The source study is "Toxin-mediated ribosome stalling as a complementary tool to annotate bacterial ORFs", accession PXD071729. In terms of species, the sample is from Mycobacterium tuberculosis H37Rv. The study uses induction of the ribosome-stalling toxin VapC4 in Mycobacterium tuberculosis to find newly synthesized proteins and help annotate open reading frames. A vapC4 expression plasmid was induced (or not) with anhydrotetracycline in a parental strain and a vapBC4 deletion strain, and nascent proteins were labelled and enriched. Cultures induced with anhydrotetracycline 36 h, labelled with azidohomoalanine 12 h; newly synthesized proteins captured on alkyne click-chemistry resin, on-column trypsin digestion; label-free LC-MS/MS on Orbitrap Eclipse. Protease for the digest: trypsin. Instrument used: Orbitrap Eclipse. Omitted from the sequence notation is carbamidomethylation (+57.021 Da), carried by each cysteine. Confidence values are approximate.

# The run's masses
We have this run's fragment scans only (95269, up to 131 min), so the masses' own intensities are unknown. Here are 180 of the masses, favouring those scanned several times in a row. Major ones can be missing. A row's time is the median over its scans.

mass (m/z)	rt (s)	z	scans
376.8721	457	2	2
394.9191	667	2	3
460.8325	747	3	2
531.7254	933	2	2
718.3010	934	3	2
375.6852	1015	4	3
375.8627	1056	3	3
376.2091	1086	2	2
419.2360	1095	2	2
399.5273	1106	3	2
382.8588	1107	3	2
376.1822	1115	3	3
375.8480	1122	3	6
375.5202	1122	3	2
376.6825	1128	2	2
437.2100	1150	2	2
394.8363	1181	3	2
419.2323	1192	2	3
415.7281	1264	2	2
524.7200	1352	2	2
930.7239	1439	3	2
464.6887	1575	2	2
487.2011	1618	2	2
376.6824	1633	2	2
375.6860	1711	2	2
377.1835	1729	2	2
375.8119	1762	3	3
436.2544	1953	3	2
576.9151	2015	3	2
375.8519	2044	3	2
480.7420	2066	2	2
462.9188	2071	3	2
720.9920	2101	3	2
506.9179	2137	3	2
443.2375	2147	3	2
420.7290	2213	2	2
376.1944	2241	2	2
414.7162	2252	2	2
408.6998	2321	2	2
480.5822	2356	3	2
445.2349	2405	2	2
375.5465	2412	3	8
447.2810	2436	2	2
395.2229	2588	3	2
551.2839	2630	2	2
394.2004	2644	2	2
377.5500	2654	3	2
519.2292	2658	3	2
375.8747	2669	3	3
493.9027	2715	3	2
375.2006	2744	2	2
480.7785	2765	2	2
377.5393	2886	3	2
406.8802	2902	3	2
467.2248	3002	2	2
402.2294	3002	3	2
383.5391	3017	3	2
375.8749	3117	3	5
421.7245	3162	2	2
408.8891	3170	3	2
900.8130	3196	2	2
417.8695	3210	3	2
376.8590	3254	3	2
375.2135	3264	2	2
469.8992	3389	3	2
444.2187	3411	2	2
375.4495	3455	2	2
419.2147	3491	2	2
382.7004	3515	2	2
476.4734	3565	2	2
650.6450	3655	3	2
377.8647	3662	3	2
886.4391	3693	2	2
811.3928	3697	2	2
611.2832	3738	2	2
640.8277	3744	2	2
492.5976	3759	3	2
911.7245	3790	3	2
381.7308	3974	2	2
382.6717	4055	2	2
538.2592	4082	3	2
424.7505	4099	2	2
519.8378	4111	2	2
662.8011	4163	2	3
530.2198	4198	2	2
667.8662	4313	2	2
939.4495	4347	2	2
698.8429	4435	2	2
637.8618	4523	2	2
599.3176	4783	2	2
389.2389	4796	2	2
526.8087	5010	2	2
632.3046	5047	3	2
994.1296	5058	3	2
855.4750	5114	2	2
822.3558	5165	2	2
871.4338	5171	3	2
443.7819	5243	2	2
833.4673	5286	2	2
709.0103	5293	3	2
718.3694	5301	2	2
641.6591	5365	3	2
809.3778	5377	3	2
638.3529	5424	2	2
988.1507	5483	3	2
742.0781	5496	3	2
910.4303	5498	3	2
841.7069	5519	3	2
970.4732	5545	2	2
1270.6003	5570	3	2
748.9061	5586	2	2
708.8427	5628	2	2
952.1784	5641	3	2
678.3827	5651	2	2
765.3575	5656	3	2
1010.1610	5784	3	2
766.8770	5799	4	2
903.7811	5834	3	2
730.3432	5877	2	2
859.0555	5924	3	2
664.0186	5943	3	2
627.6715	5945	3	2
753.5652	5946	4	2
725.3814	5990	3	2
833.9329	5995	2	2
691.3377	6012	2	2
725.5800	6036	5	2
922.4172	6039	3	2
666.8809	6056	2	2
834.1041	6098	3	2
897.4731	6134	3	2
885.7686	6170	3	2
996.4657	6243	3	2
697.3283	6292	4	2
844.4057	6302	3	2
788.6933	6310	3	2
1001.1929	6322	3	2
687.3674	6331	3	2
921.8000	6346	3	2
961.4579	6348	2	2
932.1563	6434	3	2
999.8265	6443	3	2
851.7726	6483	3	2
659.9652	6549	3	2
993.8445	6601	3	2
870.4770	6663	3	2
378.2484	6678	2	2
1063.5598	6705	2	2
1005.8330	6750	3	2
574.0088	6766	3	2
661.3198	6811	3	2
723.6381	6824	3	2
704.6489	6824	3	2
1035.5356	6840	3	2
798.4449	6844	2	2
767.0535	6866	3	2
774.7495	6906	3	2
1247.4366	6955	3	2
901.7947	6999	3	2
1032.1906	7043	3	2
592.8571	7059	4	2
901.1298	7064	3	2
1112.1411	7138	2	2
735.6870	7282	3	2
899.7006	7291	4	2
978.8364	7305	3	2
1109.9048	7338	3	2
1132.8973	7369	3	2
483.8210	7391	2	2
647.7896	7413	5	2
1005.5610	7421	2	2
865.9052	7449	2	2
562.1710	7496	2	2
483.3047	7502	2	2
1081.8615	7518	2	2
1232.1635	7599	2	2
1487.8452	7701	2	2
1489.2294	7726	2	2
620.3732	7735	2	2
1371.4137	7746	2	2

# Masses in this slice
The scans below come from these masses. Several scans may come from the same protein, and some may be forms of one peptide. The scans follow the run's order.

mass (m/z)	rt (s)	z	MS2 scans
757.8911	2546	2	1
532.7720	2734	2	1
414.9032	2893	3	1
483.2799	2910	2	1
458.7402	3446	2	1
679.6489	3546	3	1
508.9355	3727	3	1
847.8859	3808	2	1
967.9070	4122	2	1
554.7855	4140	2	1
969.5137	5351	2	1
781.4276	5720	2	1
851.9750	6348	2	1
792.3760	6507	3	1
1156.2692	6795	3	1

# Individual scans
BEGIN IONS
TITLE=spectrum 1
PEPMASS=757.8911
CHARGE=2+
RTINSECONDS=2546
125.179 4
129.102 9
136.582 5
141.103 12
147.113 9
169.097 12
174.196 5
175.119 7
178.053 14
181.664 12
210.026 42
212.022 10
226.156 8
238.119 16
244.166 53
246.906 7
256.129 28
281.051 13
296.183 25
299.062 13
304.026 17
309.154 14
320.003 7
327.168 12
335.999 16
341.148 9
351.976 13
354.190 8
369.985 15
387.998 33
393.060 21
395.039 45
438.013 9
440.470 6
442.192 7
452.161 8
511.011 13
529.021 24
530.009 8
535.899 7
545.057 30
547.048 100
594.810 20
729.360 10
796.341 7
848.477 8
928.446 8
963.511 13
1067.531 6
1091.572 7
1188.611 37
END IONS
Likeliest peptide: PASAPQDTTTSTIPK
Conf.: near certain, 99%
Source protein: RNA polymerase sigma factor SigA (sigA, P9WGI1)
Fragment annotation:
129.10 y1-H2O+
141.10 a2+
147.11 y1+
169.10 b2+
226.16 y2-H2O+
238.12 b3-H2O+
244.17 y2+
256.13 b3+
309.15 b4-H2O+
327.17 b4+
341.15 internal PQD
442.19 internal PQDT
594.81 y11++
848.48 y8+
963.51 y9+
1091.57 y10+
1188.61 y11+

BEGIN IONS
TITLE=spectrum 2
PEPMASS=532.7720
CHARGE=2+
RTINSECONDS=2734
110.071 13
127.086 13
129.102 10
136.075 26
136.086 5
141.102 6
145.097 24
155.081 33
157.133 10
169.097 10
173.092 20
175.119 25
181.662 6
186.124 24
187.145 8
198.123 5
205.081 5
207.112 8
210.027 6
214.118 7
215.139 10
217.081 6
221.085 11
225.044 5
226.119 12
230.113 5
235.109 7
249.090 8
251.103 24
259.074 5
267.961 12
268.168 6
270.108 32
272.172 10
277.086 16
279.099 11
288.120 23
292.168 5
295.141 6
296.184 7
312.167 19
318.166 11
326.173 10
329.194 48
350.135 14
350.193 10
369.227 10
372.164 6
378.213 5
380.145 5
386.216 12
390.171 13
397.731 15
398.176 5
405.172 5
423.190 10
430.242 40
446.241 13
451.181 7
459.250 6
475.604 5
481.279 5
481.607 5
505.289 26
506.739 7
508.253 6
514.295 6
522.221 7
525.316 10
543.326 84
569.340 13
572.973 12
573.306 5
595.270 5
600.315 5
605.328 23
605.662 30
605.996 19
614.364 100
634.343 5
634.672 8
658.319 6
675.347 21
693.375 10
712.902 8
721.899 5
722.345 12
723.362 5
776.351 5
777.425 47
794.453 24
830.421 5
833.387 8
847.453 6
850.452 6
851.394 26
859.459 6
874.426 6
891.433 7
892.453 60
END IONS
Likeliest peptide: ATDYALTPGR
Conf.: near certain, 99%
Source protein: site-specific DNA-methyltransferase (adenine-specific) (hsdM, O33298)
Fragment annotation:
136.08 imm(Y)
145.10 a2+
155.08 b2-H2O+
173.09 b2+
175.12 y1+
187.15 internal LT-CO
207.11 internal YA-CO
215.14 internal LT
217.08 internal TD
235.11 internal YA
251.10 internal DY-CO
270.11 b3-H2O+
279.10 internal DY
288.12 b3+
312.17 y3-NH3+
329.19 y3+
350.14 internal DYA
380.15 internal TDY
423.19 a4+
430.24 y4+
451.18 b4+
522.22 b5+
525.32 y5-H2O+
543.33 y5+
614.36 y6+
777.43 y7+
892.45 y8+

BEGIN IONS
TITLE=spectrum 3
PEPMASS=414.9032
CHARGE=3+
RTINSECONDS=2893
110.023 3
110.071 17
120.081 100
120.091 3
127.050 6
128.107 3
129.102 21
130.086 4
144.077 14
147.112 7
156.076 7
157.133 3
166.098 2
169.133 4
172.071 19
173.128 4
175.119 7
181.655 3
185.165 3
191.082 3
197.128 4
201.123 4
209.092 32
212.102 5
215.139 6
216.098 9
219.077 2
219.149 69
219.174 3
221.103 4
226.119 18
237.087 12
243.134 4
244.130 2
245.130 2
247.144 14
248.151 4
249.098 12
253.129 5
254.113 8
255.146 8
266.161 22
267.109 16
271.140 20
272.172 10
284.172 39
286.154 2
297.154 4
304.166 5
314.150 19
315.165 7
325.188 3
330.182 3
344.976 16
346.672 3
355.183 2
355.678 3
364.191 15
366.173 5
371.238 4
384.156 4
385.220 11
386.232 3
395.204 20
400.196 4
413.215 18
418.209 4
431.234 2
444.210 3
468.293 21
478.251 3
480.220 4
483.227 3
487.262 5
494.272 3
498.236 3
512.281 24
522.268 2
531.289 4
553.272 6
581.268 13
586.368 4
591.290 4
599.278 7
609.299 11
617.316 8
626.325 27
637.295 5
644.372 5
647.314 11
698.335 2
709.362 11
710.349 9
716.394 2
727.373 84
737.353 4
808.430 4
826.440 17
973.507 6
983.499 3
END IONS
Likeliest peptide: RLDFDKPVPR
Conf.: near certain, 99%
Source protein: Possible oxidoreductase (Rv3368c, O50397)
Fragment annotation:
120.08 imm(F)
175.12 y1+
255.15 y2-NH3+
272.17 y2+
371.24 y3+
385.22 b3+
468.29 y4+
478.25 y8-H2O++
487.26 y8++
647.31 b5+
973.51 y8+
Apparently also in the isolation window: NGVFVTNVEHK (3+, m/z 415.22): y1+ 147.11, b2+ 172.07, b3+ 271.14, y2+ 284.17, y3+ 413.22, b4+ 418.21, y4+ 512.28, y5+ 626.33, y6+ 727.37, y7+ 826.44

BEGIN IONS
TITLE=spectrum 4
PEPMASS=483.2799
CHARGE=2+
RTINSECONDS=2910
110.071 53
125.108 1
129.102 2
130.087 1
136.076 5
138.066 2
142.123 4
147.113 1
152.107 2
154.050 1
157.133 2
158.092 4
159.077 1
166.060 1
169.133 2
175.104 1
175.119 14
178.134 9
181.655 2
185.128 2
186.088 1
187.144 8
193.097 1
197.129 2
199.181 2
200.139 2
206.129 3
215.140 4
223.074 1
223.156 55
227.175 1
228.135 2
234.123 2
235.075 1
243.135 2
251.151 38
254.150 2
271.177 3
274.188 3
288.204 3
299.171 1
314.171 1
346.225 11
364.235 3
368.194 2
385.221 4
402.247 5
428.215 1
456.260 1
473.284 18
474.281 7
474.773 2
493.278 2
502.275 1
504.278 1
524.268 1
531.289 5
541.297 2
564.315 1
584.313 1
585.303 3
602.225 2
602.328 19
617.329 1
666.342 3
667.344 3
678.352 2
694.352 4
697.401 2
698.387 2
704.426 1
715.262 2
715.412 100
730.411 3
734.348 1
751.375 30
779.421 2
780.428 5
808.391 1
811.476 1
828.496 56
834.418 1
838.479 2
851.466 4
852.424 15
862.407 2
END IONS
Likeliest peptide: HLLEANLR
Conf.: near certain, 99%
Source protein: RNA polymerase sigma factor SigA (sigA, P9WGI1) (or a close relative)
Fragment annotation:
110.07 imm(H)
158.09 y1-NH3+
175.12 y1+
186.09 internal AN
199.18 internal LL-CO
200.14 internal NL-CO
223.16 a2+
227.18 internal LL
228.14 internal NL
243.14 internal LE
251.15 b2+
271.18 y2-NH3+
288.20 y2+
299.17 internal ANL
314.17 internal LEA
346.23 b3-H2O+
364.24 b3+
385.22 y3-NH3+
402.25 y3+
428.22 internal LEAN
456.26 y4-NH3+
473.28 y4+
474.28 precursor-H2O++
474.77 precursor-NH3++
493.28 b4+
564.32 b5+
584.31 y5-H2O+
585.30 y5-NH3+
602.33 y5+
678.35 b6+
697.40 y6-H2O+
698.39 y6-NH3+
715.41 y6+
811.48 y7-NH3+
828.50 y7+
Apparently also in the isolation window: LTGYENLR (2+, m/z 483.26): b2+ 215.14, y4+ 531.29, y5+ 694.35, y6+ 751.38, y7+ 852.42

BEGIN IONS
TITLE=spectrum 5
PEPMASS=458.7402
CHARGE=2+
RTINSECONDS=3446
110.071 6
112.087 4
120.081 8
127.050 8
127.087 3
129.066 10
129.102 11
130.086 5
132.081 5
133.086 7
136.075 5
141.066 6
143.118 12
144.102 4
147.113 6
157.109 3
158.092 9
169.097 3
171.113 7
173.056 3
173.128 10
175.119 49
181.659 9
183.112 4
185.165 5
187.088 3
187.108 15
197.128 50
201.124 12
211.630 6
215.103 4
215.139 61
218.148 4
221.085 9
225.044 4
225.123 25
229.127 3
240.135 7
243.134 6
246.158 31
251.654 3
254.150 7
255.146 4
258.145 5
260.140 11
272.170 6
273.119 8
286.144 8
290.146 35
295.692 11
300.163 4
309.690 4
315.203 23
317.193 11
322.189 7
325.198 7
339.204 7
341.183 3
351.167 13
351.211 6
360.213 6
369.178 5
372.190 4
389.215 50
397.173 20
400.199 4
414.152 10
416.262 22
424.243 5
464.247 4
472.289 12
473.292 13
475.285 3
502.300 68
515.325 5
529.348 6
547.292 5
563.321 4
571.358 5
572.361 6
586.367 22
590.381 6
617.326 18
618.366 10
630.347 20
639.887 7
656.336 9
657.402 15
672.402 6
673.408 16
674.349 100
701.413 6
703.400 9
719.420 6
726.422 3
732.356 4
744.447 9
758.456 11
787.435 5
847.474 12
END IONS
Likeliest peptide: ELGDLVDR
Conf.: near certain, 99%
Source protein: site-specific DNA-methyltransferase (adenine-specific) (hsdM, O33298)
Fragment annotation:
112.09 imm(R-NH3)
143.12 internal LG-CO
157.11 y1-H2O+
158.09 y1-NH3+
171.11 internal LG
173.06 internal GD
175.12 y1+
187.11 internal VD-CO
215.10 internal VD
215.14 a2+
225.12 b2-H2O+
243.13 b2+
251.65 y4++
273.12 y2-NH3+
290.15 y2+
300.16 y5-H2O++
372.19 y3-NH3+
389.22 y3+
397.17 b4-H2O+
502.30 y4+
617.33 y5+
656.34 y6-H2O+
674.35 y6+
787.44 y7+

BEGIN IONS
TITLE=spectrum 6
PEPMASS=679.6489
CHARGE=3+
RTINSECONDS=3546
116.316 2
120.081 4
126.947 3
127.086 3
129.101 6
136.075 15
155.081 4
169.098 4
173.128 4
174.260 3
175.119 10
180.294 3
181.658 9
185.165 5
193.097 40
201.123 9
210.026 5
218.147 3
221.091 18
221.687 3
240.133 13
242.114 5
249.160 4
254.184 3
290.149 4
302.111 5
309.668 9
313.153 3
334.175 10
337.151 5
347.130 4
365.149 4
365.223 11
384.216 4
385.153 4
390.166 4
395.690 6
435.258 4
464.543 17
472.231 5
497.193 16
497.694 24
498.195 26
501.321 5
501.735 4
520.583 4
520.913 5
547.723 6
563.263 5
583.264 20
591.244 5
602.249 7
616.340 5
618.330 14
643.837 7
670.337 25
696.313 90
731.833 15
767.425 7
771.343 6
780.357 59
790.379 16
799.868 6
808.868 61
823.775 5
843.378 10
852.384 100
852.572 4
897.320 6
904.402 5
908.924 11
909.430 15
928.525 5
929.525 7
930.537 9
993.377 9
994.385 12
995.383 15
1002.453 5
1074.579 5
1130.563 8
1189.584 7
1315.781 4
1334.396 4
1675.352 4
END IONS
Likeliest peptide: GYLSGPAPEYPDGDTRGER
Conf.: near certain, 99%
Source protein: Possible oxidoreductase (Rv3368c, O50397)
Fragment annotation:
127.09 internal GP-CO
136.08 imm(Y)
155.08 internal GP
169.10 internal PA
173.13 internal LS-CO
175.12 y1+
193.10 a2+
201.12 internal LS
221.09 b2+
242.11 internal SGP
309.67 y5++
313.15 internal SGPA
334.18 b3+
390.17 internal PEY
395.69 y7++
501.74 y9++
583.26 y10++
602.25 internal PEYPD
618.33 y5+
696.31 y12++
731.83 y13++
780.36 y14++
790.38 y7+
799.87 y15-H2O++
808.87 y15++
843.38 y16-H2O++
852.38 y16++
908.92 y17++
909.43 y17++ iso1
1002.45 y9+

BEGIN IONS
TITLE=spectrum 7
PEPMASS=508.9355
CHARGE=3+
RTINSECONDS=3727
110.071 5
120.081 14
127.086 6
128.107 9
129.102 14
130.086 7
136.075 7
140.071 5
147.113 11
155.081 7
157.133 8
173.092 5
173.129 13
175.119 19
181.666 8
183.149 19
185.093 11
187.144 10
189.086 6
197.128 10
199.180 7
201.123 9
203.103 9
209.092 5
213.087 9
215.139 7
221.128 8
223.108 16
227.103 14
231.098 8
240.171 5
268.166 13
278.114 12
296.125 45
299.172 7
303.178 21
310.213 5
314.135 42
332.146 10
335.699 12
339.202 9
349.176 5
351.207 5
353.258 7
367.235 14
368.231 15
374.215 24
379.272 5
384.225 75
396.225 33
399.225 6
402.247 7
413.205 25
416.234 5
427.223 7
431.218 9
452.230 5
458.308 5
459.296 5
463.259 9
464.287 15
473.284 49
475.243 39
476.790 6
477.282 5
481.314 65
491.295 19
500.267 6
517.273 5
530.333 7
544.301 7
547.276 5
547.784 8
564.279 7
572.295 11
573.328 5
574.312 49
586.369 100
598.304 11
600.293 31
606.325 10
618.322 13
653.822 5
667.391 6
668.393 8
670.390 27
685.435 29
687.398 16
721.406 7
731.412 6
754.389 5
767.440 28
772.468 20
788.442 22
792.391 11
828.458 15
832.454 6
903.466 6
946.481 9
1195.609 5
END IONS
Likeliest peptide: RPAGSMPPLTDAVGR
Conf.: very likely, 90%
Source protein: Probable histone acetyltransferase Rv0428c (Rv0428c, P96274)
Fragment annotation:
175.12 y1+
349.18 b7++
402.25 y4+
452.23 b5-NH3+
463.26 y9++
517.27 y5+
572.30 y11++
600.29 b6+
618.32 y6+
731.41 y7+
828.46 y8+
Apparently also in the isolation window: VTETFDYHAAGAIK (3+, m/z 508.26): y1+ 147.11, b2+ 201.12, b4+ 431.22, y5+ 459.30, y6+ 530.33, y7+ 667.39

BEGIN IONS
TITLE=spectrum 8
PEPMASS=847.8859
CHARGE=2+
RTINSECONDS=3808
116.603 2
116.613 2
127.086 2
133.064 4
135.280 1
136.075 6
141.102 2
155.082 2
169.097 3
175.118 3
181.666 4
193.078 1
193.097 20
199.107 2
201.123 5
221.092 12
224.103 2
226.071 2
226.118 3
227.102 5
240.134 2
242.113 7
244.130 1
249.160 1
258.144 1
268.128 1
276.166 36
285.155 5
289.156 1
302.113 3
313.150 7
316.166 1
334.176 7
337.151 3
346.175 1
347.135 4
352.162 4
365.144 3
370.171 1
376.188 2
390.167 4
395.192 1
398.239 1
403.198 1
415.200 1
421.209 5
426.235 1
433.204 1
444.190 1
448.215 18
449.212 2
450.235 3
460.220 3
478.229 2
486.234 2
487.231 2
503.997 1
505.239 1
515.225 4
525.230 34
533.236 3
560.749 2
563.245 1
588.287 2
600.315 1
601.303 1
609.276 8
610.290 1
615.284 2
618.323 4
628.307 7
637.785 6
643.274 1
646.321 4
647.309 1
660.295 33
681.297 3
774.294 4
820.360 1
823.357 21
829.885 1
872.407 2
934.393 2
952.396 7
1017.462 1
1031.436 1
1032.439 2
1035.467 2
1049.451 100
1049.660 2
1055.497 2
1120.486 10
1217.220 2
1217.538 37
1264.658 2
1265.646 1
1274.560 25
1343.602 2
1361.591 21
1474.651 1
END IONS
Against scan 6, this peptide measures about 342.17 Da lighter. Shared peaks include scan 6's b2+, b3+ and y1+. Moved by the same mass, divided by the ion's charge: scan 6's y5+ to 276.17 (y2+ here), y7+ to 448.22 (y4+ here), y9+ to 660.30 (y6+ here), y12++ to 525.23 (y9++ here), y13++ to 560.75 (y10++ here).
Likeliest peptide: GYLSGPAPEYPDGDTR
Conf.: near certain, 99%
Source protein: Possible oxidoreductase (Rv3368c, O50397)
Fragment annotation:
127.09 internal GP-CO
136.08 imm(Y)
141.10 internal PA-CO
155.08 internal GP
169.10 internal PA
175.12 y1+
193.10 a2+
199.11 internal PE-CO
201.12 internal LS
221.09 b2+
224.10 internal SGP-H2O
226.12 internal GPA
227.10 internal PE
240.13 internal LSG-H2O
242.11 internal SGP
258.14 internal LSG
276.17 y2+
313.15 internal SGPA
316.17 b3-H2O+
334.18 b3+
390.17 internal PEY
395.19 internal PAPE
403.20 b4-H2O+
421.21 b4+
448.22 y4+
450.24 a5+
460.22 b5-H2O+
478.23 b5+
525.23 y9++
560.75 y10++
563.25 y5+
609.28 y11++
618.32 a7+
628.31 b7-H2O+
637.79 y12++
643.27 y6-NH3+
646.32 b7+
660.30 y6+
681.30 y13++
823.36 y7+
872.41 b9+
934.39 y8-H2O+
952.40 y8+
1017.46 b10-H2O+
1031.44 y9-H2O+
1032.44 y9-NH3+
1035.47 b10+
1049.45 y9+
1120.49 y10+
1217.54 y11+
1274.56 y12+
1343.60 y13-H2O+
1361.59 y13+

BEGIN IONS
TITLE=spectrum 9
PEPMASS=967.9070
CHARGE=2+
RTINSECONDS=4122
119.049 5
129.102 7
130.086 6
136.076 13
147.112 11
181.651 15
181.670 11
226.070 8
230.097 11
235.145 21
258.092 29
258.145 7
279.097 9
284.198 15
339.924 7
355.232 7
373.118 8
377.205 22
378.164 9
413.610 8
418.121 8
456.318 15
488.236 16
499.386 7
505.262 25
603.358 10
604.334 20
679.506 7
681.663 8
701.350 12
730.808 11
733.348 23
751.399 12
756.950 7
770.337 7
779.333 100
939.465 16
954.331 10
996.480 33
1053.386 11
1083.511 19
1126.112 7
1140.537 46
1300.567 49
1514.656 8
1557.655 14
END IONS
Likeliest peptide: VYDPCCGSGGMFVQTEK
Conf.: near certain, 99%
Source protein: site-specific DNA-methyltransferase (adenine-specific) (hsdM, O33298)
Fragment annotation:
129.10 y1-H2O+
130.09 y1-NH3+
136.08 imm(Y)
147.11 y1+
230.10 internal PC-CO
235.15 a2+
258.09 internal PC
258.15 y2-H2O+
279.10 internal YD
373.12 internal DPC
377.21 y3+
378.16 b3+
418.12 internal PCC
488.24 y4-NH3+
505.26 y4+
604.33 y5+
730.81 y13++
751.40 y6+
770.34 y14-H2O++
779.33 y14++
939.47 y8+
996.48 y9+
1053.39 b10+
1083.51 y10+
1140.54 y11+
1300.57 y12+
1557.66 y14+

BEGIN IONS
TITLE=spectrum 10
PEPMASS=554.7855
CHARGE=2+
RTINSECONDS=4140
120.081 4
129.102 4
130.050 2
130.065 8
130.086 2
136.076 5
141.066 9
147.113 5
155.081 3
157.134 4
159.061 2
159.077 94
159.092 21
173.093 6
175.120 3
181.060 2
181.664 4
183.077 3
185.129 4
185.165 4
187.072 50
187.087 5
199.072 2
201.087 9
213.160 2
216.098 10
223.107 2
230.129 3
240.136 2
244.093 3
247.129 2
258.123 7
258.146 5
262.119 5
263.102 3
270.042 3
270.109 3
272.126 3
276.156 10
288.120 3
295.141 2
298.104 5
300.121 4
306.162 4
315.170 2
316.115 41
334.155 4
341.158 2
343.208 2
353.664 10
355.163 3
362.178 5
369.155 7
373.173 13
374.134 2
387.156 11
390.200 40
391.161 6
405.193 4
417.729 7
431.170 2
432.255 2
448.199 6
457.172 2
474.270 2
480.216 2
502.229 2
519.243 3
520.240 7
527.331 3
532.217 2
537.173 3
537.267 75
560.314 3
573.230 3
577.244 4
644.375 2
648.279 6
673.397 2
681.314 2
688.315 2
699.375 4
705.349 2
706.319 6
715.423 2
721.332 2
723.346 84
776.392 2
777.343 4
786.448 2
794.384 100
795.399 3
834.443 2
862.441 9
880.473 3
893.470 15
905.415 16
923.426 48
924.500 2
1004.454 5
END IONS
Likeliest peptide: SQVLRDYLD
Conf.: very likely, 90%
Source protein: RNA polymerase sigma factor SigA (sigA, P9WGI1)
Fragment annotation:
136.08 imm(Y)
199.07 b2-NH3+
216.10 b2+
247.13 y2+
315.17 b3+
341.16 y5++
681.31 y5+
699.38 b6+
776.39 y6-H2O+
834.44 a7+
862.44 b7+
893.47 y7+

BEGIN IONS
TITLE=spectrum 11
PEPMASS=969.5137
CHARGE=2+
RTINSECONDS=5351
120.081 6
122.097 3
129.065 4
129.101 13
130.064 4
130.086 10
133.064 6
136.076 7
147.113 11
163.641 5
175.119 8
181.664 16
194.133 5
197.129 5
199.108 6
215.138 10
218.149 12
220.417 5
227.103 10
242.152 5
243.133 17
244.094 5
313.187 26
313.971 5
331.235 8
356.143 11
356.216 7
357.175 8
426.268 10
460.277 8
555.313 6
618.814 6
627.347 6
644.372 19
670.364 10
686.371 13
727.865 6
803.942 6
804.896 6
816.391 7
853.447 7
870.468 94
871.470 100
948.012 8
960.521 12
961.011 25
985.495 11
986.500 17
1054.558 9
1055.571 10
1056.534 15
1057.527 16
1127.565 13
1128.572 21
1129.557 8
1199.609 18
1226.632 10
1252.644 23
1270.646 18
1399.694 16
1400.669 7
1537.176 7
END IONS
Likeliest peptide: ELLQDLGREPTPEELAK
Conf.: near certain, 99%
Source protein: RNA polymerase sigma factor SigA (sigA, P9WGI1)
Fragment annotation:
129.10 y1-H2O+
130.09 y1-NH3+
147.11 y1+
215.14 a2+
218.15 y2+
243.13 b2+
331.24 y3+
356.14 internal PEE
356.22 b3+
357.18 internal LQD
460.28 y4+
670.36 y12++
686.37 y6+
727.87 y13++
961.01 precursor-NH3++
1054.56 b9+
1226.63 y11+
1252.64 b11+
Apparently also in the isolation window: IAQLLEAAAADPEPSTAIR (2+, m/z 969.02): y1+ 175.12, b3+ 313.19, b4+ 426.27, y6+ 644.37, y8+ 870.47, y9+ 985.50, y10+ 1056.53, y11+ 1127.57

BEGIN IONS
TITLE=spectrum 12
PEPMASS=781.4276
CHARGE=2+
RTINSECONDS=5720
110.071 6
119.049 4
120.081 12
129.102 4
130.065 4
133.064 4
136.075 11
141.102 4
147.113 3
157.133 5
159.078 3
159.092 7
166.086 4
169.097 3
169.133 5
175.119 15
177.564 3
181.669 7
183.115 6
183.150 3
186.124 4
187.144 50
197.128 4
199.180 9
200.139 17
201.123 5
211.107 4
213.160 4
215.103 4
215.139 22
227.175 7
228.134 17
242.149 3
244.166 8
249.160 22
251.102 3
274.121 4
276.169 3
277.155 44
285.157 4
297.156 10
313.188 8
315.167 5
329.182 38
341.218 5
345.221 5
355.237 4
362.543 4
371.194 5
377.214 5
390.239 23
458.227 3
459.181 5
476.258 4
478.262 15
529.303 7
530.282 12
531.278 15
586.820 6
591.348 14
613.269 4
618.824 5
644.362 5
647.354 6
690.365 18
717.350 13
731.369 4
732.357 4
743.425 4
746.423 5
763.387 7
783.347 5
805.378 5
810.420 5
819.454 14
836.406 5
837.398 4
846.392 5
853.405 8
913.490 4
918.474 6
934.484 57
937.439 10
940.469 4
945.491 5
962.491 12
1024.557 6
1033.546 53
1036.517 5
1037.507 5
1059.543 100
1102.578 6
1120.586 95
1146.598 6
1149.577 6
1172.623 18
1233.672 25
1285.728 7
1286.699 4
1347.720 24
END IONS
Likeliest peptide: TLNLSVDEVLTTTR
Conf.: near certain, 99%
Source protein: Possible oxidoreductase (Rv3368c, O50397)
Fragment annotation:
175.12 y1+
183.12 internal LS-H2O
187.14 a2+
197.13 b2-H2O+
200.14 internal LN-CO
201.12 internal LS
213.16 internal VL
215.10 internal VD
215.14 b2+
228.13 internal LN
276.17 y2+
297.16 internal NLS-H2O
315.17 internal NLS
329.18 b3+
341.22 internal LNL
377.21 y3+
478.26 y4+
529.30 b5+
591.35 y5+
819.45 y7+
934.48 y8+
1033.55 y9+
1102.58 y10-H2O+
1120.59 y10+
1233.67 y11+
1286.70 b12+
1347.72 y12+

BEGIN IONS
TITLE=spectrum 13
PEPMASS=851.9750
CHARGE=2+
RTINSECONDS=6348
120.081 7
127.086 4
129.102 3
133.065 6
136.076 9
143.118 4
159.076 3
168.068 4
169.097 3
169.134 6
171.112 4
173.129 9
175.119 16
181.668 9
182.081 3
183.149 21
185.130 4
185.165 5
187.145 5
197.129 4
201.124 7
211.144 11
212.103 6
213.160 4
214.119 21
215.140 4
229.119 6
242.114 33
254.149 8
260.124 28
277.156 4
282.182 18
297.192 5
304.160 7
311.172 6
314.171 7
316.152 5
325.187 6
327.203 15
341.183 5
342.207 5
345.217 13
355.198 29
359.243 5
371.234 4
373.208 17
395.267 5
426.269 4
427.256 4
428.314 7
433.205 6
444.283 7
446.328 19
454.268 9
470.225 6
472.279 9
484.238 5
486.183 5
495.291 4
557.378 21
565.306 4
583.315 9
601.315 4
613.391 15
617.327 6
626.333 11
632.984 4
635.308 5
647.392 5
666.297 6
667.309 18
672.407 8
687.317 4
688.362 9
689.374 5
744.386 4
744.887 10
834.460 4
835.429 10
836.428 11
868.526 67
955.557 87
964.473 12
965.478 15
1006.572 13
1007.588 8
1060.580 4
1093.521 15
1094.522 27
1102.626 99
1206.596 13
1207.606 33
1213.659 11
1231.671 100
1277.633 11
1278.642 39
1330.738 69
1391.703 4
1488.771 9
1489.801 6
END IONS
Likeliest peptide: TGTIVEFSPVDVVALR
Conf.: near certain, 99%
Source protein: Probable histone acetyltransferase Rv0428c (Rv0428c, P96274)
Fragment annotation:
120.08 imm(F)
143.12 internal VA-CO
159.08 b2+
169.13 internal PV-CO
171.11 internal VA
175.12 y1+
185.13 internal AL
185.17 internal IV-CO
187.15 internal TI-CO
197.13 internal PV
201.12 internal VE-CO
213.16 internal IV
215.14 internal TI
229.12 internal VE
242.11 b3-H2O+
260.12 b3+
314.17 internal VDV
355.20 b4-H2O+
359.24 y3+
373.21 b4+
444.28 a5+
454.27 b5-H2O+
472.28 b5+
557.38 y5+
583.32 b6-H2O+
601.32 b6+
672.41 y6+
868.53 y8+
955.56 y9+
1102.63 y10+
1213.66 y11-H2O+
1231.67 y11+
1330.74 y12+
Apparently also in the isolation window: VNPLALEEFAALEER (2+, m/z 850.95): b2+ 214.12, y2+ 304.16, b3+ 311.17, y3+ 433.21, b5+ 495.29, y5+ 617.33, y6+ 688.36, y7+ 835.43, y8+ 964.47, y9+ 1093.52, y10+ 1206.60, y11+ 1277.63

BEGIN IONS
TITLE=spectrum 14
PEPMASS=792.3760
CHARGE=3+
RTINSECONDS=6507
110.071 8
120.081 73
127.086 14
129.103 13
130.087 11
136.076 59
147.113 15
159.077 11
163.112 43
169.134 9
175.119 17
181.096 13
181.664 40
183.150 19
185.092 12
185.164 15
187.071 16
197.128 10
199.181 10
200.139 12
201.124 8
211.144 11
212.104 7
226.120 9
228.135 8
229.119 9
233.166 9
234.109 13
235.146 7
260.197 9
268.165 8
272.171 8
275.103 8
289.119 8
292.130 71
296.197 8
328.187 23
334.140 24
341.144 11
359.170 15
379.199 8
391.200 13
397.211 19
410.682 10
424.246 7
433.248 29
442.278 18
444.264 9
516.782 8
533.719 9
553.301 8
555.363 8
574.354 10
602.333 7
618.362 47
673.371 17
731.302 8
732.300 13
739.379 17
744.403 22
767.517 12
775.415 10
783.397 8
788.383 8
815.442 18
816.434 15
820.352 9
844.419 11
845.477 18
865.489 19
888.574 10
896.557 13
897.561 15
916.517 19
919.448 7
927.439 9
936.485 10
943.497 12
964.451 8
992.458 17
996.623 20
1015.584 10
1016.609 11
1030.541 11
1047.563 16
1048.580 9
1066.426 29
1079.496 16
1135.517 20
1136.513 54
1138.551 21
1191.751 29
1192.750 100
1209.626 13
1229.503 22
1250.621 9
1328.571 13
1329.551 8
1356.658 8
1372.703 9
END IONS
Likeliest peptide: DQHPDVQMDYVMANLPFNIK
Conf.: very likely, 90%
Source protein: site-specific DNA-methyltransferase (adenine-specific) (hsdM, O33298)
Fragment annotation:
110.07 imm(H)
120.08 imm(F)
129.10 y1-H2O+
130.09 y1-NH3+
136.08 imm(Y)
147.11 y1+
260.20 y2+
359.17 internal PFN
410.68 b7++
533.72 b9++
618.36 y5+
820.35 b7+
845.48 y7+
916.52 y8+
992.46 b17-H2O++
1030.54 y9-NH3+
1047.56 y9+
1066.43 b9+
1229.50 b10+
1328.57 b11+

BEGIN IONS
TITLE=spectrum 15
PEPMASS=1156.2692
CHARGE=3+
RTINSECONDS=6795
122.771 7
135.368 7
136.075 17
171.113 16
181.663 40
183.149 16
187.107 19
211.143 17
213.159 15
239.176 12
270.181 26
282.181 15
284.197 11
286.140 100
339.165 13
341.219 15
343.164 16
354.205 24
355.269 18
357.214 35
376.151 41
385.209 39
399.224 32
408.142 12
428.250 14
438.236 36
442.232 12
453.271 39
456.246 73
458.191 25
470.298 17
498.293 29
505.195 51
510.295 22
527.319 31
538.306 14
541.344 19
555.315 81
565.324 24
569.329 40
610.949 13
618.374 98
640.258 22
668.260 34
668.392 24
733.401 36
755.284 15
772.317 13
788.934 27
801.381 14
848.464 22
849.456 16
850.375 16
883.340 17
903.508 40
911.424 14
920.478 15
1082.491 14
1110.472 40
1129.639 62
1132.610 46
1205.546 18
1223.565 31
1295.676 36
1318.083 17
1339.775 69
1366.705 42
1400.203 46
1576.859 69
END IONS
Likeliest peptide: VADVLGIPYDEYSQGGLLPIAYTQGIDFRPAK
Conf.: very likely, 90%
Source protein: Possible oxidoreductase (Rv3368c, O50397)
Fragment annotation:
136.08 imm(Y)
171.11 b2+
270.18 internal VLG
282.18 internal PIA
284.20 internal LGI
286.14 b3+
341.22 internal GGLL
357.21 a4+
376.15 internal PYD
385.21 b4+
399.22 internal ADVL
408.14 internal YDE
470.30 a5+
498.29 b5+
505.20 internal PYDE
527.32 a6+
555.32 b6+
618.37 y5+
668.26 internal PYDEY
668.39 b7+
733.40 y6+
788.93 y14++
903.51 y8+
1132.61 y10+
1295.68 y11+
1366.71 y12+
1400.20 y25++
1576.86 y14+

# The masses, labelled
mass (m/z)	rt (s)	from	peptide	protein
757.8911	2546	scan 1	PASAPQDTTTSTIPK	sigA
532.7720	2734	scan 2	ATDYALTPGR	hsdM
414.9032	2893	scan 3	RLDFDKPVPR	Possible oxidoreductase (O50397)
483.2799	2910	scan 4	HLLEANLR	sigA (or a close relative)
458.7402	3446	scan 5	ELGDLVDR	hsdM
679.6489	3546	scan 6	GYLSGPAPEYPDGDTRGER	Possible oxidoreductase (O50397)
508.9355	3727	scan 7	RPAGSMPPLTDAVGR	Rv0428c
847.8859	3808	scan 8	GYLSGPAPEYPDGDTR	Possible oxidoreductase (O50397)
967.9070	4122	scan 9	VYDPCCGSGGMFVQTEK	hsdM
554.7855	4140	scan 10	SQVLRDYLD	sigA
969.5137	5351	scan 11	ELLQDLGREPTPEELAK	sigA
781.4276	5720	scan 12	TLNLSVDEVLTTTR	Possible oxidoreductase (O50397)
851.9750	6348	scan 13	TGTIVEFSPVDVVALR	Rv0428c
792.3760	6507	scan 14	DQHPDVQMDYVMANLPFNIK	hsdM
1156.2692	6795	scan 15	VADVLGIPYDEYSQGGLLPIAYTQGIDFRPAK	Possible oxidoreductase (O50397)

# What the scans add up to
- Scans 1, 4, 10 and 11: 4 peptides of RNA polymerase sigma factor SigA (sigA, P9WGI1). These scans cover residues 60-74, 294-301, 385-401 and 520-528 of its 528 residues. 1 of the peptides could also come from a close relative.
- Scans 2, 5, 9 and 14: 4 peptides of site-specific DNA-methyltransferase (adenine-specific) (hsdM, O33298). These scans cover residues 224-240, 292-311, 427-434 and 484-493 of its 540 residues.
- Scans 3, 6, 8, 12 and 15: 5 peptides of Possible oxidoreductase (Rv3368c, O50397). These scans cover residues 2-15, 20-29, 75-93 and 170-201 of its 214 residues.
- Scans 7 and 13: 2 peptides of Probable histone acetyltransferase Rv0428c (Rv0428c, P96274). These scans cover residues 17-31 and 45-60 of its 302 residues.